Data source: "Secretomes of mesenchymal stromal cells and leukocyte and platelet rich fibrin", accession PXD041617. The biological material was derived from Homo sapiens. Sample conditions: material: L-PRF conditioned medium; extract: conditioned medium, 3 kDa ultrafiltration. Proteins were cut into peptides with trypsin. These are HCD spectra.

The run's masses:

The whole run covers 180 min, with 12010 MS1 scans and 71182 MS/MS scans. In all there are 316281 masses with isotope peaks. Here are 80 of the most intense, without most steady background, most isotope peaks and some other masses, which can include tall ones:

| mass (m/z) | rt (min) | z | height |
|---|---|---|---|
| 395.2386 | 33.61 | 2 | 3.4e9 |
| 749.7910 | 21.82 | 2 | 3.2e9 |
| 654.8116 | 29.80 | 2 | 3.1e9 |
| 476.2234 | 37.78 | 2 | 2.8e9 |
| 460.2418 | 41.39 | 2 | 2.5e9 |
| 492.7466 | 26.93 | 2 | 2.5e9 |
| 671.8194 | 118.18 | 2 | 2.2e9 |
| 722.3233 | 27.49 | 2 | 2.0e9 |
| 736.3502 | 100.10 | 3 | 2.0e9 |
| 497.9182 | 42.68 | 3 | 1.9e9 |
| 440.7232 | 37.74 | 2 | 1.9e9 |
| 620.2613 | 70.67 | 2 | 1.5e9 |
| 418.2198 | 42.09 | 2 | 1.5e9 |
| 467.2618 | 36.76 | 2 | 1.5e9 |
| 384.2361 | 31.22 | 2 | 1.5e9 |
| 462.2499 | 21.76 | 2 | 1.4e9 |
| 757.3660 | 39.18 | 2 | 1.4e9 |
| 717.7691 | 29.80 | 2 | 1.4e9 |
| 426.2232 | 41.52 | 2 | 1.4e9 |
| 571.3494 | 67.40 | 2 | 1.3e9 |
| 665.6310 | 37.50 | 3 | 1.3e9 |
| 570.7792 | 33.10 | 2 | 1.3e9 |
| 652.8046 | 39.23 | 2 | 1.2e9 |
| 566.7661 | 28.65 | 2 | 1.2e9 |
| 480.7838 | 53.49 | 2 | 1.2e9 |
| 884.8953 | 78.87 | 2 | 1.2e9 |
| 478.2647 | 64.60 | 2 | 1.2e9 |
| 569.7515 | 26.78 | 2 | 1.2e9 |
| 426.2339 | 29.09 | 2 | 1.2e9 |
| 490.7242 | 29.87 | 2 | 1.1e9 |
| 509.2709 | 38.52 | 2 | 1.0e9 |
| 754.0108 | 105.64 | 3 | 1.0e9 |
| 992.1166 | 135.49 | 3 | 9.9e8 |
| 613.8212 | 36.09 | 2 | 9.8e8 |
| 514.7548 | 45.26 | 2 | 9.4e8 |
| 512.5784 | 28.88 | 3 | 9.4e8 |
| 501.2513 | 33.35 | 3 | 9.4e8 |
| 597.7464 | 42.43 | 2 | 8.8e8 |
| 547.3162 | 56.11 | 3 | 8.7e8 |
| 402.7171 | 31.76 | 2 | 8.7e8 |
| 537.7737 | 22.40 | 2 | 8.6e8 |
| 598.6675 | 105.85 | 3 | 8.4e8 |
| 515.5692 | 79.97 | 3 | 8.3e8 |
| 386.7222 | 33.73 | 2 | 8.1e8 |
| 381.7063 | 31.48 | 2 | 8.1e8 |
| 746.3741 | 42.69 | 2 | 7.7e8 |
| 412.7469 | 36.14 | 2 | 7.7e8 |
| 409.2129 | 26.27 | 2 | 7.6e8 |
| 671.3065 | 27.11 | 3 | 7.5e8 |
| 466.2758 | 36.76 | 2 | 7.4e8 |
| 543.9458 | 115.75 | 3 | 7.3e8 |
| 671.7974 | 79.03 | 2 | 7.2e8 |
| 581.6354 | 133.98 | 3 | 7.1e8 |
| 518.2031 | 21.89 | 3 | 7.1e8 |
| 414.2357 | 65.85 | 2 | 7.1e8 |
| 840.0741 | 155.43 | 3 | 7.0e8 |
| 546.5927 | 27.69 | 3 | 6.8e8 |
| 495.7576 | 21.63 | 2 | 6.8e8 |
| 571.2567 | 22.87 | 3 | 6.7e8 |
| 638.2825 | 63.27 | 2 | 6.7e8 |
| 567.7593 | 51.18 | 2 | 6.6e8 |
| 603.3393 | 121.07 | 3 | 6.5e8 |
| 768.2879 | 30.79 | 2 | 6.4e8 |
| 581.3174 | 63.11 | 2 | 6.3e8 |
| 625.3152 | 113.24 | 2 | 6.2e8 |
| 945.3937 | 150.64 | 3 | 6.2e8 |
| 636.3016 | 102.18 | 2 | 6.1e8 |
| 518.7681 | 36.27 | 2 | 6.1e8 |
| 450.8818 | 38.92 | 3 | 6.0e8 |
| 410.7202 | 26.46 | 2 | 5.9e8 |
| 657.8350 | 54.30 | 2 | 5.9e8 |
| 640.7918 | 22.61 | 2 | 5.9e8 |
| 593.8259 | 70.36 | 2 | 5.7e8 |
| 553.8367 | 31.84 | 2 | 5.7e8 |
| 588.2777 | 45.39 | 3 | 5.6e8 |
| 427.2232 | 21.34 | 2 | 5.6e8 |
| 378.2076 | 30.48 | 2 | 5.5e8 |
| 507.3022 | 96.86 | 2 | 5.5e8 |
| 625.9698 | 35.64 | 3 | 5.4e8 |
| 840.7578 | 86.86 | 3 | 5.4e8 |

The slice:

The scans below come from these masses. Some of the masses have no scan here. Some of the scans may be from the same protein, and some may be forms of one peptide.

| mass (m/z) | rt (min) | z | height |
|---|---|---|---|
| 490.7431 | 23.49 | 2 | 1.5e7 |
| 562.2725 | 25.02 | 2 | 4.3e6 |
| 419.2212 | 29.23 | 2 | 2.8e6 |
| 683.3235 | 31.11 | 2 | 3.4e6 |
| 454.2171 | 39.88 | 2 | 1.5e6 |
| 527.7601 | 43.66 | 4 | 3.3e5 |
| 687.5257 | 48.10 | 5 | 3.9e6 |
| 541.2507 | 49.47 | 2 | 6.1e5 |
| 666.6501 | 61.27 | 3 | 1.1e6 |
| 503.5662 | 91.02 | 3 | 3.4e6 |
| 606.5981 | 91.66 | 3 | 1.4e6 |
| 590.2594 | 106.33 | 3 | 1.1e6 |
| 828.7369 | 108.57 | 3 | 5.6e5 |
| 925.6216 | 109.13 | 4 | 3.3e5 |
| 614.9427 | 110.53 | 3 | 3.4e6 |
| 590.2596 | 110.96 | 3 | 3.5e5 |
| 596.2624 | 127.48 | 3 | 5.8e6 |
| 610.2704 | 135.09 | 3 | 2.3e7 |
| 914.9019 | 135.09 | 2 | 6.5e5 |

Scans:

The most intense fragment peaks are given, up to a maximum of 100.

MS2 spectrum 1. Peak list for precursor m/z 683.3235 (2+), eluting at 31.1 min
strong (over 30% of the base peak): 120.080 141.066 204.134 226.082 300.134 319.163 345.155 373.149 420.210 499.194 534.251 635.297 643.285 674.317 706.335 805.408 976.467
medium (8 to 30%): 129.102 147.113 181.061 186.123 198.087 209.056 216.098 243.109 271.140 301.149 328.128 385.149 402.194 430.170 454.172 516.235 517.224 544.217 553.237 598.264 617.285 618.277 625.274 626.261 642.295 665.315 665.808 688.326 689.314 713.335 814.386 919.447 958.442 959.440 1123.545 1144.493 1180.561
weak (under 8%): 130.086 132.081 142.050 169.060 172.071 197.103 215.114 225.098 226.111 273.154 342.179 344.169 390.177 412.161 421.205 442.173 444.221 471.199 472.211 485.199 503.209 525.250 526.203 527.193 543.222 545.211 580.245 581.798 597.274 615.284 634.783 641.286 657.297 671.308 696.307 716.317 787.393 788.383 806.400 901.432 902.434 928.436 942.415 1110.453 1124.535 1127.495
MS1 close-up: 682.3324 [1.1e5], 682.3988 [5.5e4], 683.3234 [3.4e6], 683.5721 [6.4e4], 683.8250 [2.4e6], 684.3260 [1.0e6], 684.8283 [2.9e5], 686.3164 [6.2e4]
Interpretation: (cam)-QGFGNVATNTDGK
Confidence: doubtful
Could also be: n/a
What each peak is:
706.34	y7
120.08	imm F
226.08	b2-17
204.13	y2
319.16	y3
635.30	y6
976.47	y10
420.21	y4
373.15	b3-17
534.25	y5
643.29	b6-17
345.16	y7-17^2+
805.41	y8
674.32	precursor-18^2+
688.33	y7-18
430.17	b4-17
243.11	b2
959.44	y10-17
544.22	b5-17
129.10	y1-18
919.45	y9
198.09	int. TN-18
516.24	y5-18
147.11	y1
1123.55	y11
186.12	y2-18
1180.56	y12
617.29	y6-18
517.22	y5-17
402.19	y4-18
642.30	b6-18
271.14	int. GNV
618.28	y6-17
301.15	y3-18
713.34	b7-18
689.31	y7-17
1144.49	b11-18
216.10	int. TN
814.39	b8-18
130.09	y1-17
172.07	int. GN
787.39	y8-18
928.44	b9-18
225.10	b2-18
788.38	y8-17
902.43	y9-18 isotope
901.43	y9-18
390.18	b3
215.11	a2
342.18	int. GNVA

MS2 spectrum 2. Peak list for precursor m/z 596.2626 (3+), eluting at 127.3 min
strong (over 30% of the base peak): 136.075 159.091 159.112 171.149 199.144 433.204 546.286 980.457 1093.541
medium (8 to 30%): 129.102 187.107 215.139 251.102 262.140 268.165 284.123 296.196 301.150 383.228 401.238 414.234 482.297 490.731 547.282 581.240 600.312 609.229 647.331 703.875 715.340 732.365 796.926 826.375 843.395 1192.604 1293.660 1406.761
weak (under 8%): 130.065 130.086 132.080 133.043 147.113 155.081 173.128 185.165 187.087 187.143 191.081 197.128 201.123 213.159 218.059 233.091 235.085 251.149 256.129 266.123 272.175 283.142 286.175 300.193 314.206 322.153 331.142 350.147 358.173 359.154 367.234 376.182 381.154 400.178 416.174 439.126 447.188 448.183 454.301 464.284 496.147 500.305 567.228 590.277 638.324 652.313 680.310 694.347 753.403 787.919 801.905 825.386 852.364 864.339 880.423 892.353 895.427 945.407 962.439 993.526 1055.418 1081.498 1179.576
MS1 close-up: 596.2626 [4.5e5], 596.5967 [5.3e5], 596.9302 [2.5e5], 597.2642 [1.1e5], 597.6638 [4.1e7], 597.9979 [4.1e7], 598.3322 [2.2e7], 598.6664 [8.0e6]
Interpretation: N(deam)YC(cam)GLPGEYWLGNDK
Confidence: confident
Could also be: n/a
What each peak is:
136.08	imm Y
159.09	imm W
546.29	y5
433.20	y4
715.34	y6-17
732.37	y6
268.17	int. GLP
284.12	int. PGE
581.24	a5
609.23	b5
129.10	y1-18
251.10	a2
262.14	y2
895.43	y7
447.19	int. PGEY
147.11	y1
496.15	b4
331.14	int. C(cam)GL
376.18	y3
358.17	y3-18
892.35	b8
133.04	imm C(cam)
1081.50	y9
416.17	y4-17
439.13	b3
359.15	y3-17
1055.42	b9
400.18	int. LGND
130.09	y1-17

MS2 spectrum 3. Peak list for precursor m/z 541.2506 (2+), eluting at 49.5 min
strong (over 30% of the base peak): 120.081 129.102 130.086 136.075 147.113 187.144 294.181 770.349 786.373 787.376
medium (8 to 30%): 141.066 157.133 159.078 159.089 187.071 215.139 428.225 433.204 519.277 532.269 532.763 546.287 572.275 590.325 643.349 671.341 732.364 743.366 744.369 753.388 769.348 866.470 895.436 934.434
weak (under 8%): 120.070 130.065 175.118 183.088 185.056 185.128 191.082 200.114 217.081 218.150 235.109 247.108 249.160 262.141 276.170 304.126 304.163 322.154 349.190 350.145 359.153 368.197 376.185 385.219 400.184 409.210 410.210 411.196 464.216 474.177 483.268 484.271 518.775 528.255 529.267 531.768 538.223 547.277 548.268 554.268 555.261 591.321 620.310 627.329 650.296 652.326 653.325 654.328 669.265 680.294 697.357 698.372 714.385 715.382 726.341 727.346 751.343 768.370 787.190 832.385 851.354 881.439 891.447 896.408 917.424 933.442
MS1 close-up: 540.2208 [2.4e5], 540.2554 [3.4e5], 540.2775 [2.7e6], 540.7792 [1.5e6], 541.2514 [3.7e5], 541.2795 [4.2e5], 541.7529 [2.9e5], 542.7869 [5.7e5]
Relative to scan 2, this peptide measures about 705.28 Da lighter. The peaks in common include that scan's y1, y2, y3, y4, y5, y6 and y7. Moved by the same mass: that scan's b8 to 187.07 (b2 here).
Interpretation: GEYWLGNDK
Confidence: confident
Could also be: n/a
What each peak is:
147.11	y1
129.10	y1-18
136.08	imm Y
130.09	y1-17
546.29	y5
433.20	y4
732.36	y6
159.08	a2
159.09	imm W
895.44	y7
187.07	b2
262.14	y2
400.18	int. LGND
529.27	y5-17
376.19	y3
359.15	y3-17

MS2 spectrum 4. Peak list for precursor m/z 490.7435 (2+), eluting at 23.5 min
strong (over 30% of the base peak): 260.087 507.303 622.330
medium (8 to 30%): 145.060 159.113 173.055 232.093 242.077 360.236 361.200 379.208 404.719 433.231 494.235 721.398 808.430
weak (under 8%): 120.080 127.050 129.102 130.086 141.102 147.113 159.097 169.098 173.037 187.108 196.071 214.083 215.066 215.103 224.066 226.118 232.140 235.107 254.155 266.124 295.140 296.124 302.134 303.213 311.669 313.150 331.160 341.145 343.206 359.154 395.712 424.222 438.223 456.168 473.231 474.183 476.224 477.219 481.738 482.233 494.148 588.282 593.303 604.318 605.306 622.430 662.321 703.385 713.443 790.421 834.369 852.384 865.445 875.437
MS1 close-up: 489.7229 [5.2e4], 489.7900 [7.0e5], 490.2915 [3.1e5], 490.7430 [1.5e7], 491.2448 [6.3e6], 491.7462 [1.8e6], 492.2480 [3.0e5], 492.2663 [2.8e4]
Interpretation: DGSVDFGRK
Confidence: confident
Could also be: n/a
What each peak is:
622.33	y5
507.30	y4
260.09	b3
721.40	y6
242.08	b3-18
173.06	b2
159.11	int. SV-28
145.06	a2
360.24	y3
433.23	y8^2+
232.09	a3
808.43	y7
361.20	y6^2+
404.72	y7^2+
605.31	y5-17
341.15	b4-18
187.11	int. SV
481.74	precursor-18^2+
604.32	y5-18
311.67	y5^2+
395.71	y7-18^2+
482.23	precursor-17^2+
302.13	int. SVD
476.22	int. DFGR
215.10	int. VD
129.10	y1-18
331.16	a4
147.11	y1
120.08	imm F
456.17	b5-18
254.16	y4^2+
834.37	b8
474.18	b5
343.21	y3-17
359.15	b4
790.42	y7-18
703.39	y6-18
424.22	y8-18^2+
303.21	y2
169.10	int. SV-18
130.09	y1-17
865.45	y8

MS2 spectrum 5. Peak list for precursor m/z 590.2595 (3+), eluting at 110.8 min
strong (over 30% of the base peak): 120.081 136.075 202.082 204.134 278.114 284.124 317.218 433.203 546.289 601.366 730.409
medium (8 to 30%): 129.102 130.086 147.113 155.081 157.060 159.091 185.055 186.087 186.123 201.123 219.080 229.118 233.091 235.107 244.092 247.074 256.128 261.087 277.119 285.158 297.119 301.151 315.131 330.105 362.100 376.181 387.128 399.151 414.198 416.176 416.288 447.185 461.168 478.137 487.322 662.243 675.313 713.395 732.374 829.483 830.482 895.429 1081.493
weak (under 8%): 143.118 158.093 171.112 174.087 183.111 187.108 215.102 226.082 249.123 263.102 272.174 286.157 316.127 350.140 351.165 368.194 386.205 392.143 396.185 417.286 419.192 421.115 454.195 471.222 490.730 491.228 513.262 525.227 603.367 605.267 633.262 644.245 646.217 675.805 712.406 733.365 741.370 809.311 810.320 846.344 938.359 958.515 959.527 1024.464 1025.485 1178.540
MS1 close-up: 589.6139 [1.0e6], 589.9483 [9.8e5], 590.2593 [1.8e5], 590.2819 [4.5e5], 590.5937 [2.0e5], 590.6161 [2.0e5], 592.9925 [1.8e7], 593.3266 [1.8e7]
Relative to scan 2, this peptide measures about 18.01 Da lighter. Recurring here: scan 2's y1, y3, y4, y5, y6, y7 and y9. Shifted by that mass: scan 2's b3 to 421.12, b4 to 478.14.
Interpretation: N(-nh3)YC(cam)GLPGEYWLGNDK
Confidence: leaning
Could also be: n/a
What each peak is:
433.20	y4
546.29	y5
136.08	imm Y
284.12	int. PGE
129.10	y1-18
147.11	y1
416.18	y4-17
261.09	b2
159.09	imm W
732.37	y6
1081.49	y9
130.09	y1-17
233.09	a2
285.16	int. LGN
447.19	int. PGEY
478.14	b4
376.18	y3
895.43	y7
633.26	int. PGEYW
421.12	b3
1178.54	y10
1024.46	y8

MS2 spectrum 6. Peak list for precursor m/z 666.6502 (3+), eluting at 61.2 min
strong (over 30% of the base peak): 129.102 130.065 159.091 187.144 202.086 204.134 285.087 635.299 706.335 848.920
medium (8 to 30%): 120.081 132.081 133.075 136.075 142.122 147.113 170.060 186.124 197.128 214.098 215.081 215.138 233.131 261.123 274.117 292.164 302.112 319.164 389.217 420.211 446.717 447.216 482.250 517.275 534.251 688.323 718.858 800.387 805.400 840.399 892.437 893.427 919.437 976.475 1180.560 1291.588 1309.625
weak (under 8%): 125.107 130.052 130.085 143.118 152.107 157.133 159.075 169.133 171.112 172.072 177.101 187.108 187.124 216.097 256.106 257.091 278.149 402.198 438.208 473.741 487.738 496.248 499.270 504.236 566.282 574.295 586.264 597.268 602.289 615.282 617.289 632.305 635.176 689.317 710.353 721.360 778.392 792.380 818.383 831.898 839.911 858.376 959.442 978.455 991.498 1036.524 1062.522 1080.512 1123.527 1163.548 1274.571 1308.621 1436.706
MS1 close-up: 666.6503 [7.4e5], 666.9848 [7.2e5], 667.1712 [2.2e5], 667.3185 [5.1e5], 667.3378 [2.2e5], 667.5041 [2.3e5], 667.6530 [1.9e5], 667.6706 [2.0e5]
Interpretation: WDPYKQGFGNVATNTDGK
Confidence: confident
Could also be: n/a
What each peak is:
706.34	y7
159.09	imm W
635.30	y6
129.10	y1-18
204.13	y2
848.92	y16^2+
302.11	b2
1180.56	y12
718.86	y14^2+
976.48	y10
120.08	imm F
534.25	y5
420.21	y4
136.08	imm Y
805.40	y8
1291.59	y13-17
261.12	int. PY
319.16	y3
389.22	int. PYK
840.40	b15^2+
186.12	y2-18
517.28	int. PYKQ
688.32	y7-18
147.11	y1
292.16	int. YK
274.12	a2
800.39	y15^2+
919.44	y9
1309.63	y13 isotope
839.91	y16-18^2+
1308.62	y13
689.32	y7-17
216.10	int. TN
1163.55	y12-17
710.35	y14-17^2+
438.21	b7^2+
402.20	y4-18
617.29	y6-18
858.38	b7-17
959.44	y10-17
143.12	int. VA-28
574.30	int. PYKQG
172.07	int. GN
130.09	y1-17
818.38	b6
171.11	int. VA
187.11	y2-17
1436.71	y14
597.27	b10^2+
1274.57	b11-18
566.28	y16^3+
1123.53	y11

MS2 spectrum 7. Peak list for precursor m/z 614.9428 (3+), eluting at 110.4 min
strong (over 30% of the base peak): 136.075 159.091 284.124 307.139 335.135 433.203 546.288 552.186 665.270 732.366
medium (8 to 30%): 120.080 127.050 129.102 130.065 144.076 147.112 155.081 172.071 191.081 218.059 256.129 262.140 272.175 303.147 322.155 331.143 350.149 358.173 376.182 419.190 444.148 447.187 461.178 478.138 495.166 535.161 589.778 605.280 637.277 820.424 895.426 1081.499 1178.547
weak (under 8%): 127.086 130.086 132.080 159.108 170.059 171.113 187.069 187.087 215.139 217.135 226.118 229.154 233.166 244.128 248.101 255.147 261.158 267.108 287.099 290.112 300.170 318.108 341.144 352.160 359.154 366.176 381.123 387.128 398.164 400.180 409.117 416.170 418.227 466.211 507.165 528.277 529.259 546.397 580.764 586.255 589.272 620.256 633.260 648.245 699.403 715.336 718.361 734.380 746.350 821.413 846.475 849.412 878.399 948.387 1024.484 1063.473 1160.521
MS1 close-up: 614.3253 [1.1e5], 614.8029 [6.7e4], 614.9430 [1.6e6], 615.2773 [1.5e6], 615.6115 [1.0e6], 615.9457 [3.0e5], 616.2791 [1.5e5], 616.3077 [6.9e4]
Relative to scan 2, this peptide measures about 56.04 Da heavier. The peaks in common include that scan's y1, y2, y3, y4, y5, y6, y7 and y9. Shifted by that mass: that scan's b3 to 495.17, b4 to 552.19, b5 to 665.27, b8 to 948.39.
Interpretation: (cam)-NYC(cam)GLPGEYWLGNDK
Confidence: fairly confident
Could also be: n/a
What each peak is:
136.08	imm Y
433.20	y4
159.09	imm W
546.29	y5
552.19	b4
732.37	y6
335.14	b2
307.14	a2
284.12	int. PGE
665.27	b5
895.43	y7
637.28	a5
155.08	int. PG
495.17	b3
144.08	a1
262.14	y2
1081.50	y9
129.10	y1-18
589.78	y10^2+
447.19	int. PGEY
147.11	y1
535.16	b4-17
376.18	y3
322.16	int. YW-28
1178.55	y10
478.14	b3-17
218.06	int. C(cam)G
350.15	int. YW
172.07	b1
358.17	y3-18
331.14	int. C(cam)GL
272.18	int. WL-28
400.18	int. LGND
529.26	y5-17
318.11	b2-17
648.25	b5-17
359.15	y3-17
715.34	y6-17
127.09	int. PG-28
244.13	y2-18
171.11	int. GL
130.09	y1-17
528.28	y5-18
746.35	int. PGEYWL
381.12	int. YC(cam)G
948.39	b8
287.10	int. GND
300.17	int. WL
878.40	y7-17

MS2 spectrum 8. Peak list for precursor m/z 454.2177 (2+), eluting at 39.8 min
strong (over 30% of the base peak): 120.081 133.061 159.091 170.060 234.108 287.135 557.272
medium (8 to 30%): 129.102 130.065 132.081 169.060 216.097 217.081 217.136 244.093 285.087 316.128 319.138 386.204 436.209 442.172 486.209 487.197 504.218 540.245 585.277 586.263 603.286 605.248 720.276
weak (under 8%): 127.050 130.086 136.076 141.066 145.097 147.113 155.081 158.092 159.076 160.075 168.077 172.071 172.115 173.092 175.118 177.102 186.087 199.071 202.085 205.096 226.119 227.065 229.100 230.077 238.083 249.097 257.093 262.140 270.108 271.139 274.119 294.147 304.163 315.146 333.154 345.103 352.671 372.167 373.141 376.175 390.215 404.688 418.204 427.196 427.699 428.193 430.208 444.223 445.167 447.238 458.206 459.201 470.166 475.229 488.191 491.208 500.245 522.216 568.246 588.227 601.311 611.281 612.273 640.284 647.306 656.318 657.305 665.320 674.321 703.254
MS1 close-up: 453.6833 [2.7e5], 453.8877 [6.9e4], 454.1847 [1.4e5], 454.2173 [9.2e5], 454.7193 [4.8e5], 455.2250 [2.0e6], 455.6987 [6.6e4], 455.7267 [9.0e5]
Interpretation: QGFGNVATN
Confidence: confident
Could also be: n/a
What each peak is:
133.06	y1
120.08	imm F
287.14	y3-18
234.11	y2
586.26	b6-17
486.21	b5-18
487.20	b5-17
217.08	y2-17
585.28	b6-18
504.22	b5
316.13	b3-17
216.10	y2-18
603.29	b6
169.06	b2-17
386.20	y4-18
319.14	int. FGN
168.08	b2-18
177.10	int. GF-28
173.09	int. AT
656.32	b7-18
172.07	int. GN
500.25	y5-18
155.08	int. AT-18
271.14	int. GNV
186.09	b2
205.10	int. GF
372.17	b4-18
158.09	a2
333.15	b3
674.32	b7
418.20	int. FGNV
315.15	b3-18
145.10	int. AT-28

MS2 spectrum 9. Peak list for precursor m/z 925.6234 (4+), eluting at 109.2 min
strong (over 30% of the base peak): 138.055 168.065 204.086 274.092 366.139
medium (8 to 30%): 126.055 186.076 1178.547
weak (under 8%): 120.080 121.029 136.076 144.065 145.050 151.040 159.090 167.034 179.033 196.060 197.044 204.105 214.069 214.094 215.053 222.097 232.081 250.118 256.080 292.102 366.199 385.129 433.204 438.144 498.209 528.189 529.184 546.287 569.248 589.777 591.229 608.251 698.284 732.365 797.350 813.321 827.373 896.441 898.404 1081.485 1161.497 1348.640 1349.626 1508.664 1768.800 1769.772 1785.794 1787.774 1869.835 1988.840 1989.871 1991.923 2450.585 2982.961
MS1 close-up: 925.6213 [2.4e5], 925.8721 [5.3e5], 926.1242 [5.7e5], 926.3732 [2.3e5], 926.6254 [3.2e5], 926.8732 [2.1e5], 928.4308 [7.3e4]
Interpretation: none found

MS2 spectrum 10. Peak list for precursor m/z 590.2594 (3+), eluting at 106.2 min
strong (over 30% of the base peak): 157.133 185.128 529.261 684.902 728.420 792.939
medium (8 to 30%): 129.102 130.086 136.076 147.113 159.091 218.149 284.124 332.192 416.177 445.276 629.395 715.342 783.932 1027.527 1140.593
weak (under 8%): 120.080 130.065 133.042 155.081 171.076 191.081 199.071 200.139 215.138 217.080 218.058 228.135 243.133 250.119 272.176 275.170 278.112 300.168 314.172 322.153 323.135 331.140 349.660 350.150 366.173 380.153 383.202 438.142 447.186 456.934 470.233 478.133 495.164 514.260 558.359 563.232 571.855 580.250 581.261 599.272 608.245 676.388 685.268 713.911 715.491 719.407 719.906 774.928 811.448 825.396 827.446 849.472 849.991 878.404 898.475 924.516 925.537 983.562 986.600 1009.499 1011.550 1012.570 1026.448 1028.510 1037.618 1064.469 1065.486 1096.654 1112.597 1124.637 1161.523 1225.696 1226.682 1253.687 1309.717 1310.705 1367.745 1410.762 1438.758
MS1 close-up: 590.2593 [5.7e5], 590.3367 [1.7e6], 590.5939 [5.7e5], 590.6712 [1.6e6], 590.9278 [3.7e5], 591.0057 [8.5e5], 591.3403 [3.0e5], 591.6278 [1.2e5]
Interpretation: NYC(cam)GLPGEYWLGN(-nh3)DK
Confidence: leaning
Could also be: n/a
What each peak is:
529.26	y5
136.08	imm Y
416.18	y4
159.09	imm W
715.34	y6
147.11	y1
129.10	y1-18
130.09	y1-17
284.12	int. PGE
878.40	y7
250.12	a2
580.25	a5
608.25	b5
581.26	y10^2+
278.11	b2
495.16	b4
349.66	y6-17^2+
438.14	b3
1161.52	y10
1064.47	y9
331.14	int. C(cam)GL
447.19	int. PGEY
133.04	imm C(cam)
171.08	y3-18^2+
478.13	b4-17

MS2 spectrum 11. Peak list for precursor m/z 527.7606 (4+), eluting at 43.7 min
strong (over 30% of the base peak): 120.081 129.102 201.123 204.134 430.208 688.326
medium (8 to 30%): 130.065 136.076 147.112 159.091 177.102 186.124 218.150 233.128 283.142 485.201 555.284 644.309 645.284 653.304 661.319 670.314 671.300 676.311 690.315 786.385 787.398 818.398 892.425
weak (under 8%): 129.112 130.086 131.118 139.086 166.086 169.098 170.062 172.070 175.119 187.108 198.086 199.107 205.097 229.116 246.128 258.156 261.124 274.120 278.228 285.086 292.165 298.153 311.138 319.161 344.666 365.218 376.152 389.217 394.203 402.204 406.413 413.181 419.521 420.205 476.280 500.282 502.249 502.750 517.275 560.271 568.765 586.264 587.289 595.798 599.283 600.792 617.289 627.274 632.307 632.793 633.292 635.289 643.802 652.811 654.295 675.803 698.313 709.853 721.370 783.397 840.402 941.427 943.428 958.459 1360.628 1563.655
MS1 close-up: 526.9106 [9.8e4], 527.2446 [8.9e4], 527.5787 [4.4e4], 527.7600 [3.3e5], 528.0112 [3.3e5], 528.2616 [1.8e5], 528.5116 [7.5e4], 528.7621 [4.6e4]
Interpretation: unassigned

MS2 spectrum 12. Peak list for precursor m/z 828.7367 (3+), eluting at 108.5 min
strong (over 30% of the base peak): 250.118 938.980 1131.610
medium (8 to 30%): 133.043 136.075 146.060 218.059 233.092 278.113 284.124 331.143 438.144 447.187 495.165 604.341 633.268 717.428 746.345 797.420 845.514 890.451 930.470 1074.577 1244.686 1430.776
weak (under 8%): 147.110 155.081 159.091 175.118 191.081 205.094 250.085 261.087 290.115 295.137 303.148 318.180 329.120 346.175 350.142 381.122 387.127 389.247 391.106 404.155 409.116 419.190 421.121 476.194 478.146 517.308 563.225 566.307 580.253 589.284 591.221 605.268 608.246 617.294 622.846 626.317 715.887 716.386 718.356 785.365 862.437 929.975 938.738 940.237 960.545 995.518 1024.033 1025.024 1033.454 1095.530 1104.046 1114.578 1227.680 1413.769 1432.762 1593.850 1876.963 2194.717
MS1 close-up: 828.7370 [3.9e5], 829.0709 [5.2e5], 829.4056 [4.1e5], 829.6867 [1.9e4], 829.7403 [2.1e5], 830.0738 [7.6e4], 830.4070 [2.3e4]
Interpretation: NYC(cam)GLPGEYWLGNDKISQLTR
Confidence: confident
Could also be: n/a
What each peak is:
938.98	y16^2+
250.12	a2
1131.61	y10
1244.69	y11
136.08	imm Y
604.34	y5
284.12	int. PGE
278.11	b2
447.19	int. PGEY
1430.78	y12
218.06	int. C(cam)G
438.14	b3
930.47	y16-17^2+
331.14	int. C(cam)GL
133.04	imm C(cam)
845.51	y7
797.42	y13^2+
717.43	y6
746.35	int. PGEYWL
495.17	b4
1074.58	y9
633.27	int. PGEYW
890.45	y15^2+
159.09	imm W
960.55	y8
1024.03	y18^2+
1114.58	y10-17
622.85	y11^2+
175.12	y1
1593.85	y13
929.98	y16-18^2+
716.39	y12^2+ isotope
1104.05	y19^2+
580.25	a5
715.89	y12^2+
155.08	int. PG
566.31	y10^2+
608.25	b5
1876.96	y16
1227.68	y11-17
995.52	y17^2+
381.12	int. YC(cam)G
591.22	b5-17
421.12	b3-17
389.25	y3
1095.53	y19-17^2+
517.31	y4
478.15	b4-17
261.09	b2-17

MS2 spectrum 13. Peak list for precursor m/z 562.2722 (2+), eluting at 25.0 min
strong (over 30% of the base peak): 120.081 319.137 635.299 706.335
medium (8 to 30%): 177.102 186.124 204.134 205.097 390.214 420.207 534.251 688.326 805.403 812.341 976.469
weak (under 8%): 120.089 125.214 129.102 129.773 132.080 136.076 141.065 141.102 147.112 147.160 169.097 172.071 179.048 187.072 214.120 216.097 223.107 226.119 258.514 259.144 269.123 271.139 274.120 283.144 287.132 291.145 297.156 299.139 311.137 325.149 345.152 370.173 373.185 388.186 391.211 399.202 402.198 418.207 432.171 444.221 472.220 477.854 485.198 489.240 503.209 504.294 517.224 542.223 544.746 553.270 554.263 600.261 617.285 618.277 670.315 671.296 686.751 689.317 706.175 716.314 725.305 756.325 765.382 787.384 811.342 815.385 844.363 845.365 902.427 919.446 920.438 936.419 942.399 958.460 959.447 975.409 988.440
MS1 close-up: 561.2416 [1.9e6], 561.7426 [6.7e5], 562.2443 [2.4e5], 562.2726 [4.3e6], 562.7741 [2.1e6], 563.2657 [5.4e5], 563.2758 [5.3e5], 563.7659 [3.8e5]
Relative to scan 6, this peptide measures about 874.40 Da lighter. Shared peaks include scan 6's y2, y4, y5, y6, y7, y8, y9 and y10.
Interpretation: FGNVATNTDGK
Confidence: confident
Could also be: n/a
What each peak is:
120.08	imm F
706.34	y7
319.14	b3
635.30	y6
205.10	b2
186.12	y2-18
976.47	y10
204.13	y2
805.40	y8
534.25	y5
420.21	y4
688.33	y7-18
390.21	a4
177.10	a2
919.45	y9
959.45	y10-17
172.07	int. GN
214.12	int. NV
216.10	int. TN
418.21	b4
517.22	y5-17
271.14	int. GNV
129.10	y1-18
617.29	y6-18
147.11	y1
402.20	y4-18
902.43	y9-17
618.28	y6-17
291.15	a3
432.17	int. TNTD
472.22	b5-17
958.46	y10-18
287.13	int. ATN
553.27	precursor-18^2+
489.24	b5
269.12	int. ATN-18

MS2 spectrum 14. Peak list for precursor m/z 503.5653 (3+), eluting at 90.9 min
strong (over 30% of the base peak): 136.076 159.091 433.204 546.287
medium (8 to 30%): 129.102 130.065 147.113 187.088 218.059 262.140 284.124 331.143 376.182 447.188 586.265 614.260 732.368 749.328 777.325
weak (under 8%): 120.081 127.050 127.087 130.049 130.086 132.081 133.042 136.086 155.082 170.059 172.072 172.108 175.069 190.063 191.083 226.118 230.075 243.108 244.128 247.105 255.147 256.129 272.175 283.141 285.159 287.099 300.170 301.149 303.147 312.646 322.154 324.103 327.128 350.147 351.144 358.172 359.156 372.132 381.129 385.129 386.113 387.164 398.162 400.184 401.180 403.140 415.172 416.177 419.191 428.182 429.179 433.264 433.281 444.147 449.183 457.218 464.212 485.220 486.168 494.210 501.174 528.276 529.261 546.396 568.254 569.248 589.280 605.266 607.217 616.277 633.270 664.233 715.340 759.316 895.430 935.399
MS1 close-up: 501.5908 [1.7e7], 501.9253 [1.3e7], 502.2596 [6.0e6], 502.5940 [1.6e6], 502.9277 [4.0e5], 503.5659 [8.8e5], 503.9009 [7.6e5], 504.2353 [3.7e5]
Against scan 7, this peptide measures about 334.13 Da lighter. Shared peaks include that scan's y1, y2, y3, y4, y5, y6 and y7. Shifted by that mass: scan 7's b4 to 218.06 (b2 here), b5 to 331.14 (b3 here), b8 to 614.26 (b6 here).
Interpretation: C(cam)GLPGEYWLGNDK
Confidence: confident
Could also be: n/a
What each peak is:
159.09	imm W
136.08	imm Y
433.20	y4
546.29	y5
284.12	int. PGE
331.14	b3
732.37	y6
586.27	a6
614.26	b6
262.14	y2
447.19	int. PGEY
218.06	b2
749.33	a7
777.33	b7
147.11	y1
129.10	y1-18
376.18	y3
358.17	y3-18
272.18	int. WL-28
155.08	int. PG
400.18	int. LGND
485.22	b5
416.18	y4-17
303.15	a3
133.04	a1
529.26	y5-17
350.15	int. YW
359.16	y3-17
895.43	y7
287.10	int. GND
130.09	y1-17
322.15	int. YW-28
300.17	int. WL
633.27	int. PGEYW
172.07	int. GN
528.28	y5-18
244.13	y2-18
715.34	y6-17
127.09	int. PG-28
759.32	b7-18
230.08	int. ND
190.06	a2

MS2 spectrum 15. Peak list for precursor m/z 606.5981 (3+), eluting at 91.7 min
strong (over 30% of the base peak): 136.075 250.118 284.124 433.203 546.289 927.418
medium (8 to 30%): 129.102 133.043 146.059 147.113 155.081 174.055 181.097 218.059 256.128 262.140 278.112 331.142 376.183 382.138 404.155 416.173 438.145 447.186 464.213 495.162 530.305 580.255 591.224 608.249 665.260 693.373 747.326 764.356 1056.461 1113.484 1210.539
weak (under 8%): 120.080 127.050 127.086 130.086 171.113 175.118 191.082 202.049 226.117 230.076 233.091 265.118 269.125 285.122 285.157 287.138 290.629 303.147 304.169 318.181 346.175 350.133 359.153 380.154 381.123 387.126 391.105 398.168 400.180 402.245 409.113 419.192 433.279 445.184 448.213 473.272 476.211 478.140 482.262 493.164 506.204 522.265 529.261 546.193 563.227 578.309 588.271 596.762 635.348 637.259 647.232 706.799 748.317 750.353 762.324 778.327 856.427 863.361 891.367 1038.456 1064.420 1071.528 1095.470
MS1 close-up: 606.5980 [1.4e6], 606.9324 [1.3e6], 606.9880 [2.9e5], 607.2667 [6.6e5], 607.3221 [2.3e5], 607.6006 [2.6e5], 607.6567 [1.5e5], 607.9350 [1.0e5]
Against scan 7, the neutral mass is about 25.03 Da lighter. The peaks in common include scan 7's y1, y2, y3, y4 and y5. Moved by the same mass: scan 7's y9 to 1056.46 (y8 here).
Interpretation: NYC(cam)GLPGEYW(diox)LGNDK
Confidence: fairly confident
Could also be: n/a
What each peak is:
136.08	imm Y
433.20	y4
546.29	y5
250.12	a2
284.12	int. PGE
927.42	y7
764.36	y6
495.16	b4
608.25	b5
155.08	int. PG
580.26	a5
278.11	b2
1113.48	y9
262.14	y2
218.06	int. C(cam)G
1210.54	y10
747.33	y6-17
331.14	int. C(cam)GL
129.10	y1-18
665.26	int. PGEYW(diox)
438.15	b3
147.11	y1
464.21	y7^2+
591.22	b5-17
133.04	imm C(cam)
376.18	y3
382.14	int. YW(diox)
416.17	y4-17
1056.46	y8
447.19	int. PGEY
381.12	int. YC(cam)G
130.09	y1-17
400.18	int. LGND
596.76	y10-18^2+
478.14	b4-17
1095.47	y9-18
127.09	int. PG-28
285.16	int. LGN
359.15	y3-17
891.37	b8
1038.46	y8-18
529.26	y5-17
762.32	b7
230.08	int. ND
171.11	int. GL
350.13	int. GEY

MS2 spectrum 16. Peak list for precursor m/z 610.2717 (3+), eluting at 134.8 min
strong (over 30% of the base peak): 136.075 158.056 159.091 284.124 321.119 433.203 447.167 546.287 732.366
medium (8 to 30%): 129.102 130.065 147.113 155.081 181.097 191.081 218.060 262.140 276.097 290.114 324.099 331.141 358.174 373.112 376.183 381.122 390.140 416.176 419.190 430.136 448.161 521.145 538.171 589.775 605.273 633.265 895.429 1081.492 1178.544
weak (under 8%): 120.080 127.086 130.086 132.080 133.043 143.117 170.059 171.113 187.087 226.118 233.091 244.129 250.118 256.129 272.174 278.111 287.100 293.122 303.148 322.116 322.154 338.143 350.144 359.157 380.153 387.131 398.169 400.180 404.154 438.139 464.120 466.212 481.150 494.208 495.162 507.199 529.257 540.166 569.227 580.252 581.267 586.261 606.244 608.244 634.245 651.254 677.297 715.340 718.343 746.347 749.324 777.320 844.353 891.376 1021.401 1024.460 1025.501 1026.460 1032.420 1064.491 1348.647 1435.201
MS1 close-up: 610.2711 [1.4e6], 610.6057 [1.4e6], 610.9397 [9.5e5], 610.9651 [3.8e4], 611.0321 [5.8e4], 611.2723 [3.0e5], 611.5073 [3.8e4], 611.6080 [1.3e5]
Relative to scan 7, the neutral mass is about 14.01 Da lighter. The peaks in common include that scan's y3, y4, y5, y6, y7, y9, y10 and y10^2+. Shifted by that mass: scan 7's b1 to 158.06, b2 to 321.12, b3 to 481.15, b4 to 538.17, b5 to 651.25.
Interpretation: (carb)-NYC(cam)GLPGEYWLGNDK
Confidence: fairly confident
Could also be: n/a
What each peak is:
136.08	imm Y
433.20	y4
546.29	y5
159.09	imm W
284.12	int. PGE
732.37	y6
321.12	b2
158.06	b1
1178.54	y10
895.43	y7
381.12	int. YC(cam)G
589.78	y10^2+
262.14	y2
538.17	b4
1081.49	y9
155.08	int. PG
129.10	y1-18
218.06	int. C(cam)G
358.17	y3-18
633.27	int. PGEYW
331.14	int. C(cam)GL
376.18	y3
521.15	b4-17
416.18	y4-17
324.10	int. YC(cam)
147.11	y1
133.04	imm C(cam)
481.15	b3
651.25	b5
130.09	y1-17
293.12	a2
400.18	int. LGND
529.26	y5-17
746.35	int. PGEYWL
143.12	int. GL-28
715.34	y6-17
127.09	int. PG-28
464.12	b3-17
494.21	int. YC(cam)GL
359.16	y3-17
287.10	int. GND
581.27	y10-17^2+
244.13	y2-18
1348.65	y12
171.11	int. GL

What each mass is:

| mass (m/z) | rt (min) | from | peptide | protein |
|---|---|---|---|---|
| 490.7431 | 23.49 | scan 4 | DGSVDFGRK | FGB |
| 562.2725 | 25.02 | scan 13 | FGNVATNTDGK | FGB |
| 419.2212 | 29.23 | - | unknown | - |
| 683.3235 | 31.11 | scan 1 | (cam)-QGFGNVATNTDGK (only a guess) | FGB, if the peptide is right |
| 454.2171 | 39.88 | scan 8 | QGFGNVATN | FGB |
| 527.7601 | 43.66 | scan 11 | unknown | - |
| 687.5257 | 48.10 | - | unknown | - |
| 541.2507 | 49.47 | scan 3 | GEYWLGNDK | FGB |
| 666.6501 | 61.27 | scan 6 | WDPYKQGFGNVATNTDGK | FGB |
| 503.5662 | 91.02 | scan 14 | C(cam)GLPGEYWLGNDK | FGB |
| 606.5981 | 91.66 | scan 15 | NYC(cam)GLPGEYW(diox)LGNDK | FGB |
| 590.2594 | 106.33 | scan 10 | NYC(cam)GLPGEYWLGN(-nh3)DK (uncertain) | FGB, if the peptide is right |
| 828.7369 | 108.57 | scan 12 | NYC(cam)GLPGEYWLGNDKISQLTR | FGB |
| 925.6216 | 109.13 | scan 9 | unknown | - |
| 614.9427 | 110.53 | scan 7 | (cam)-NYC(cam)GLPGEYWLGNDK | FGB |
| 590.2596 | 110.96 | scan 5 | N(-nh3)YC(cam)GLPGEYWLGNDK (uncertain) | FGB, if the peptide is right |
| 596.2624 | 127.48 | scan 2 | N(deam)YC(cam)GLPGEYWLGNDK | FGB |
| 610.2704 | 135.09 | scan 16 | (carb)-NYC(cam)GLPGEYWLGNDK | FGB |
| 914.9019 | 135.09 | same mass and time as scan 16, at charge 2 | (carb)-NYC(cam)GLPGEYWLGNDK | FGB |

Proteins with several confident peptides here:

- Scans 2, 3, 4, 6, 7, 8, 12, 13, 14, 15 and 16: 8 peptides of Fibrinogen beta chain (FGB, P02675). These scans cover residues 287-334 of its 491 residues. Scans 1, 5 and 10 may belong here too.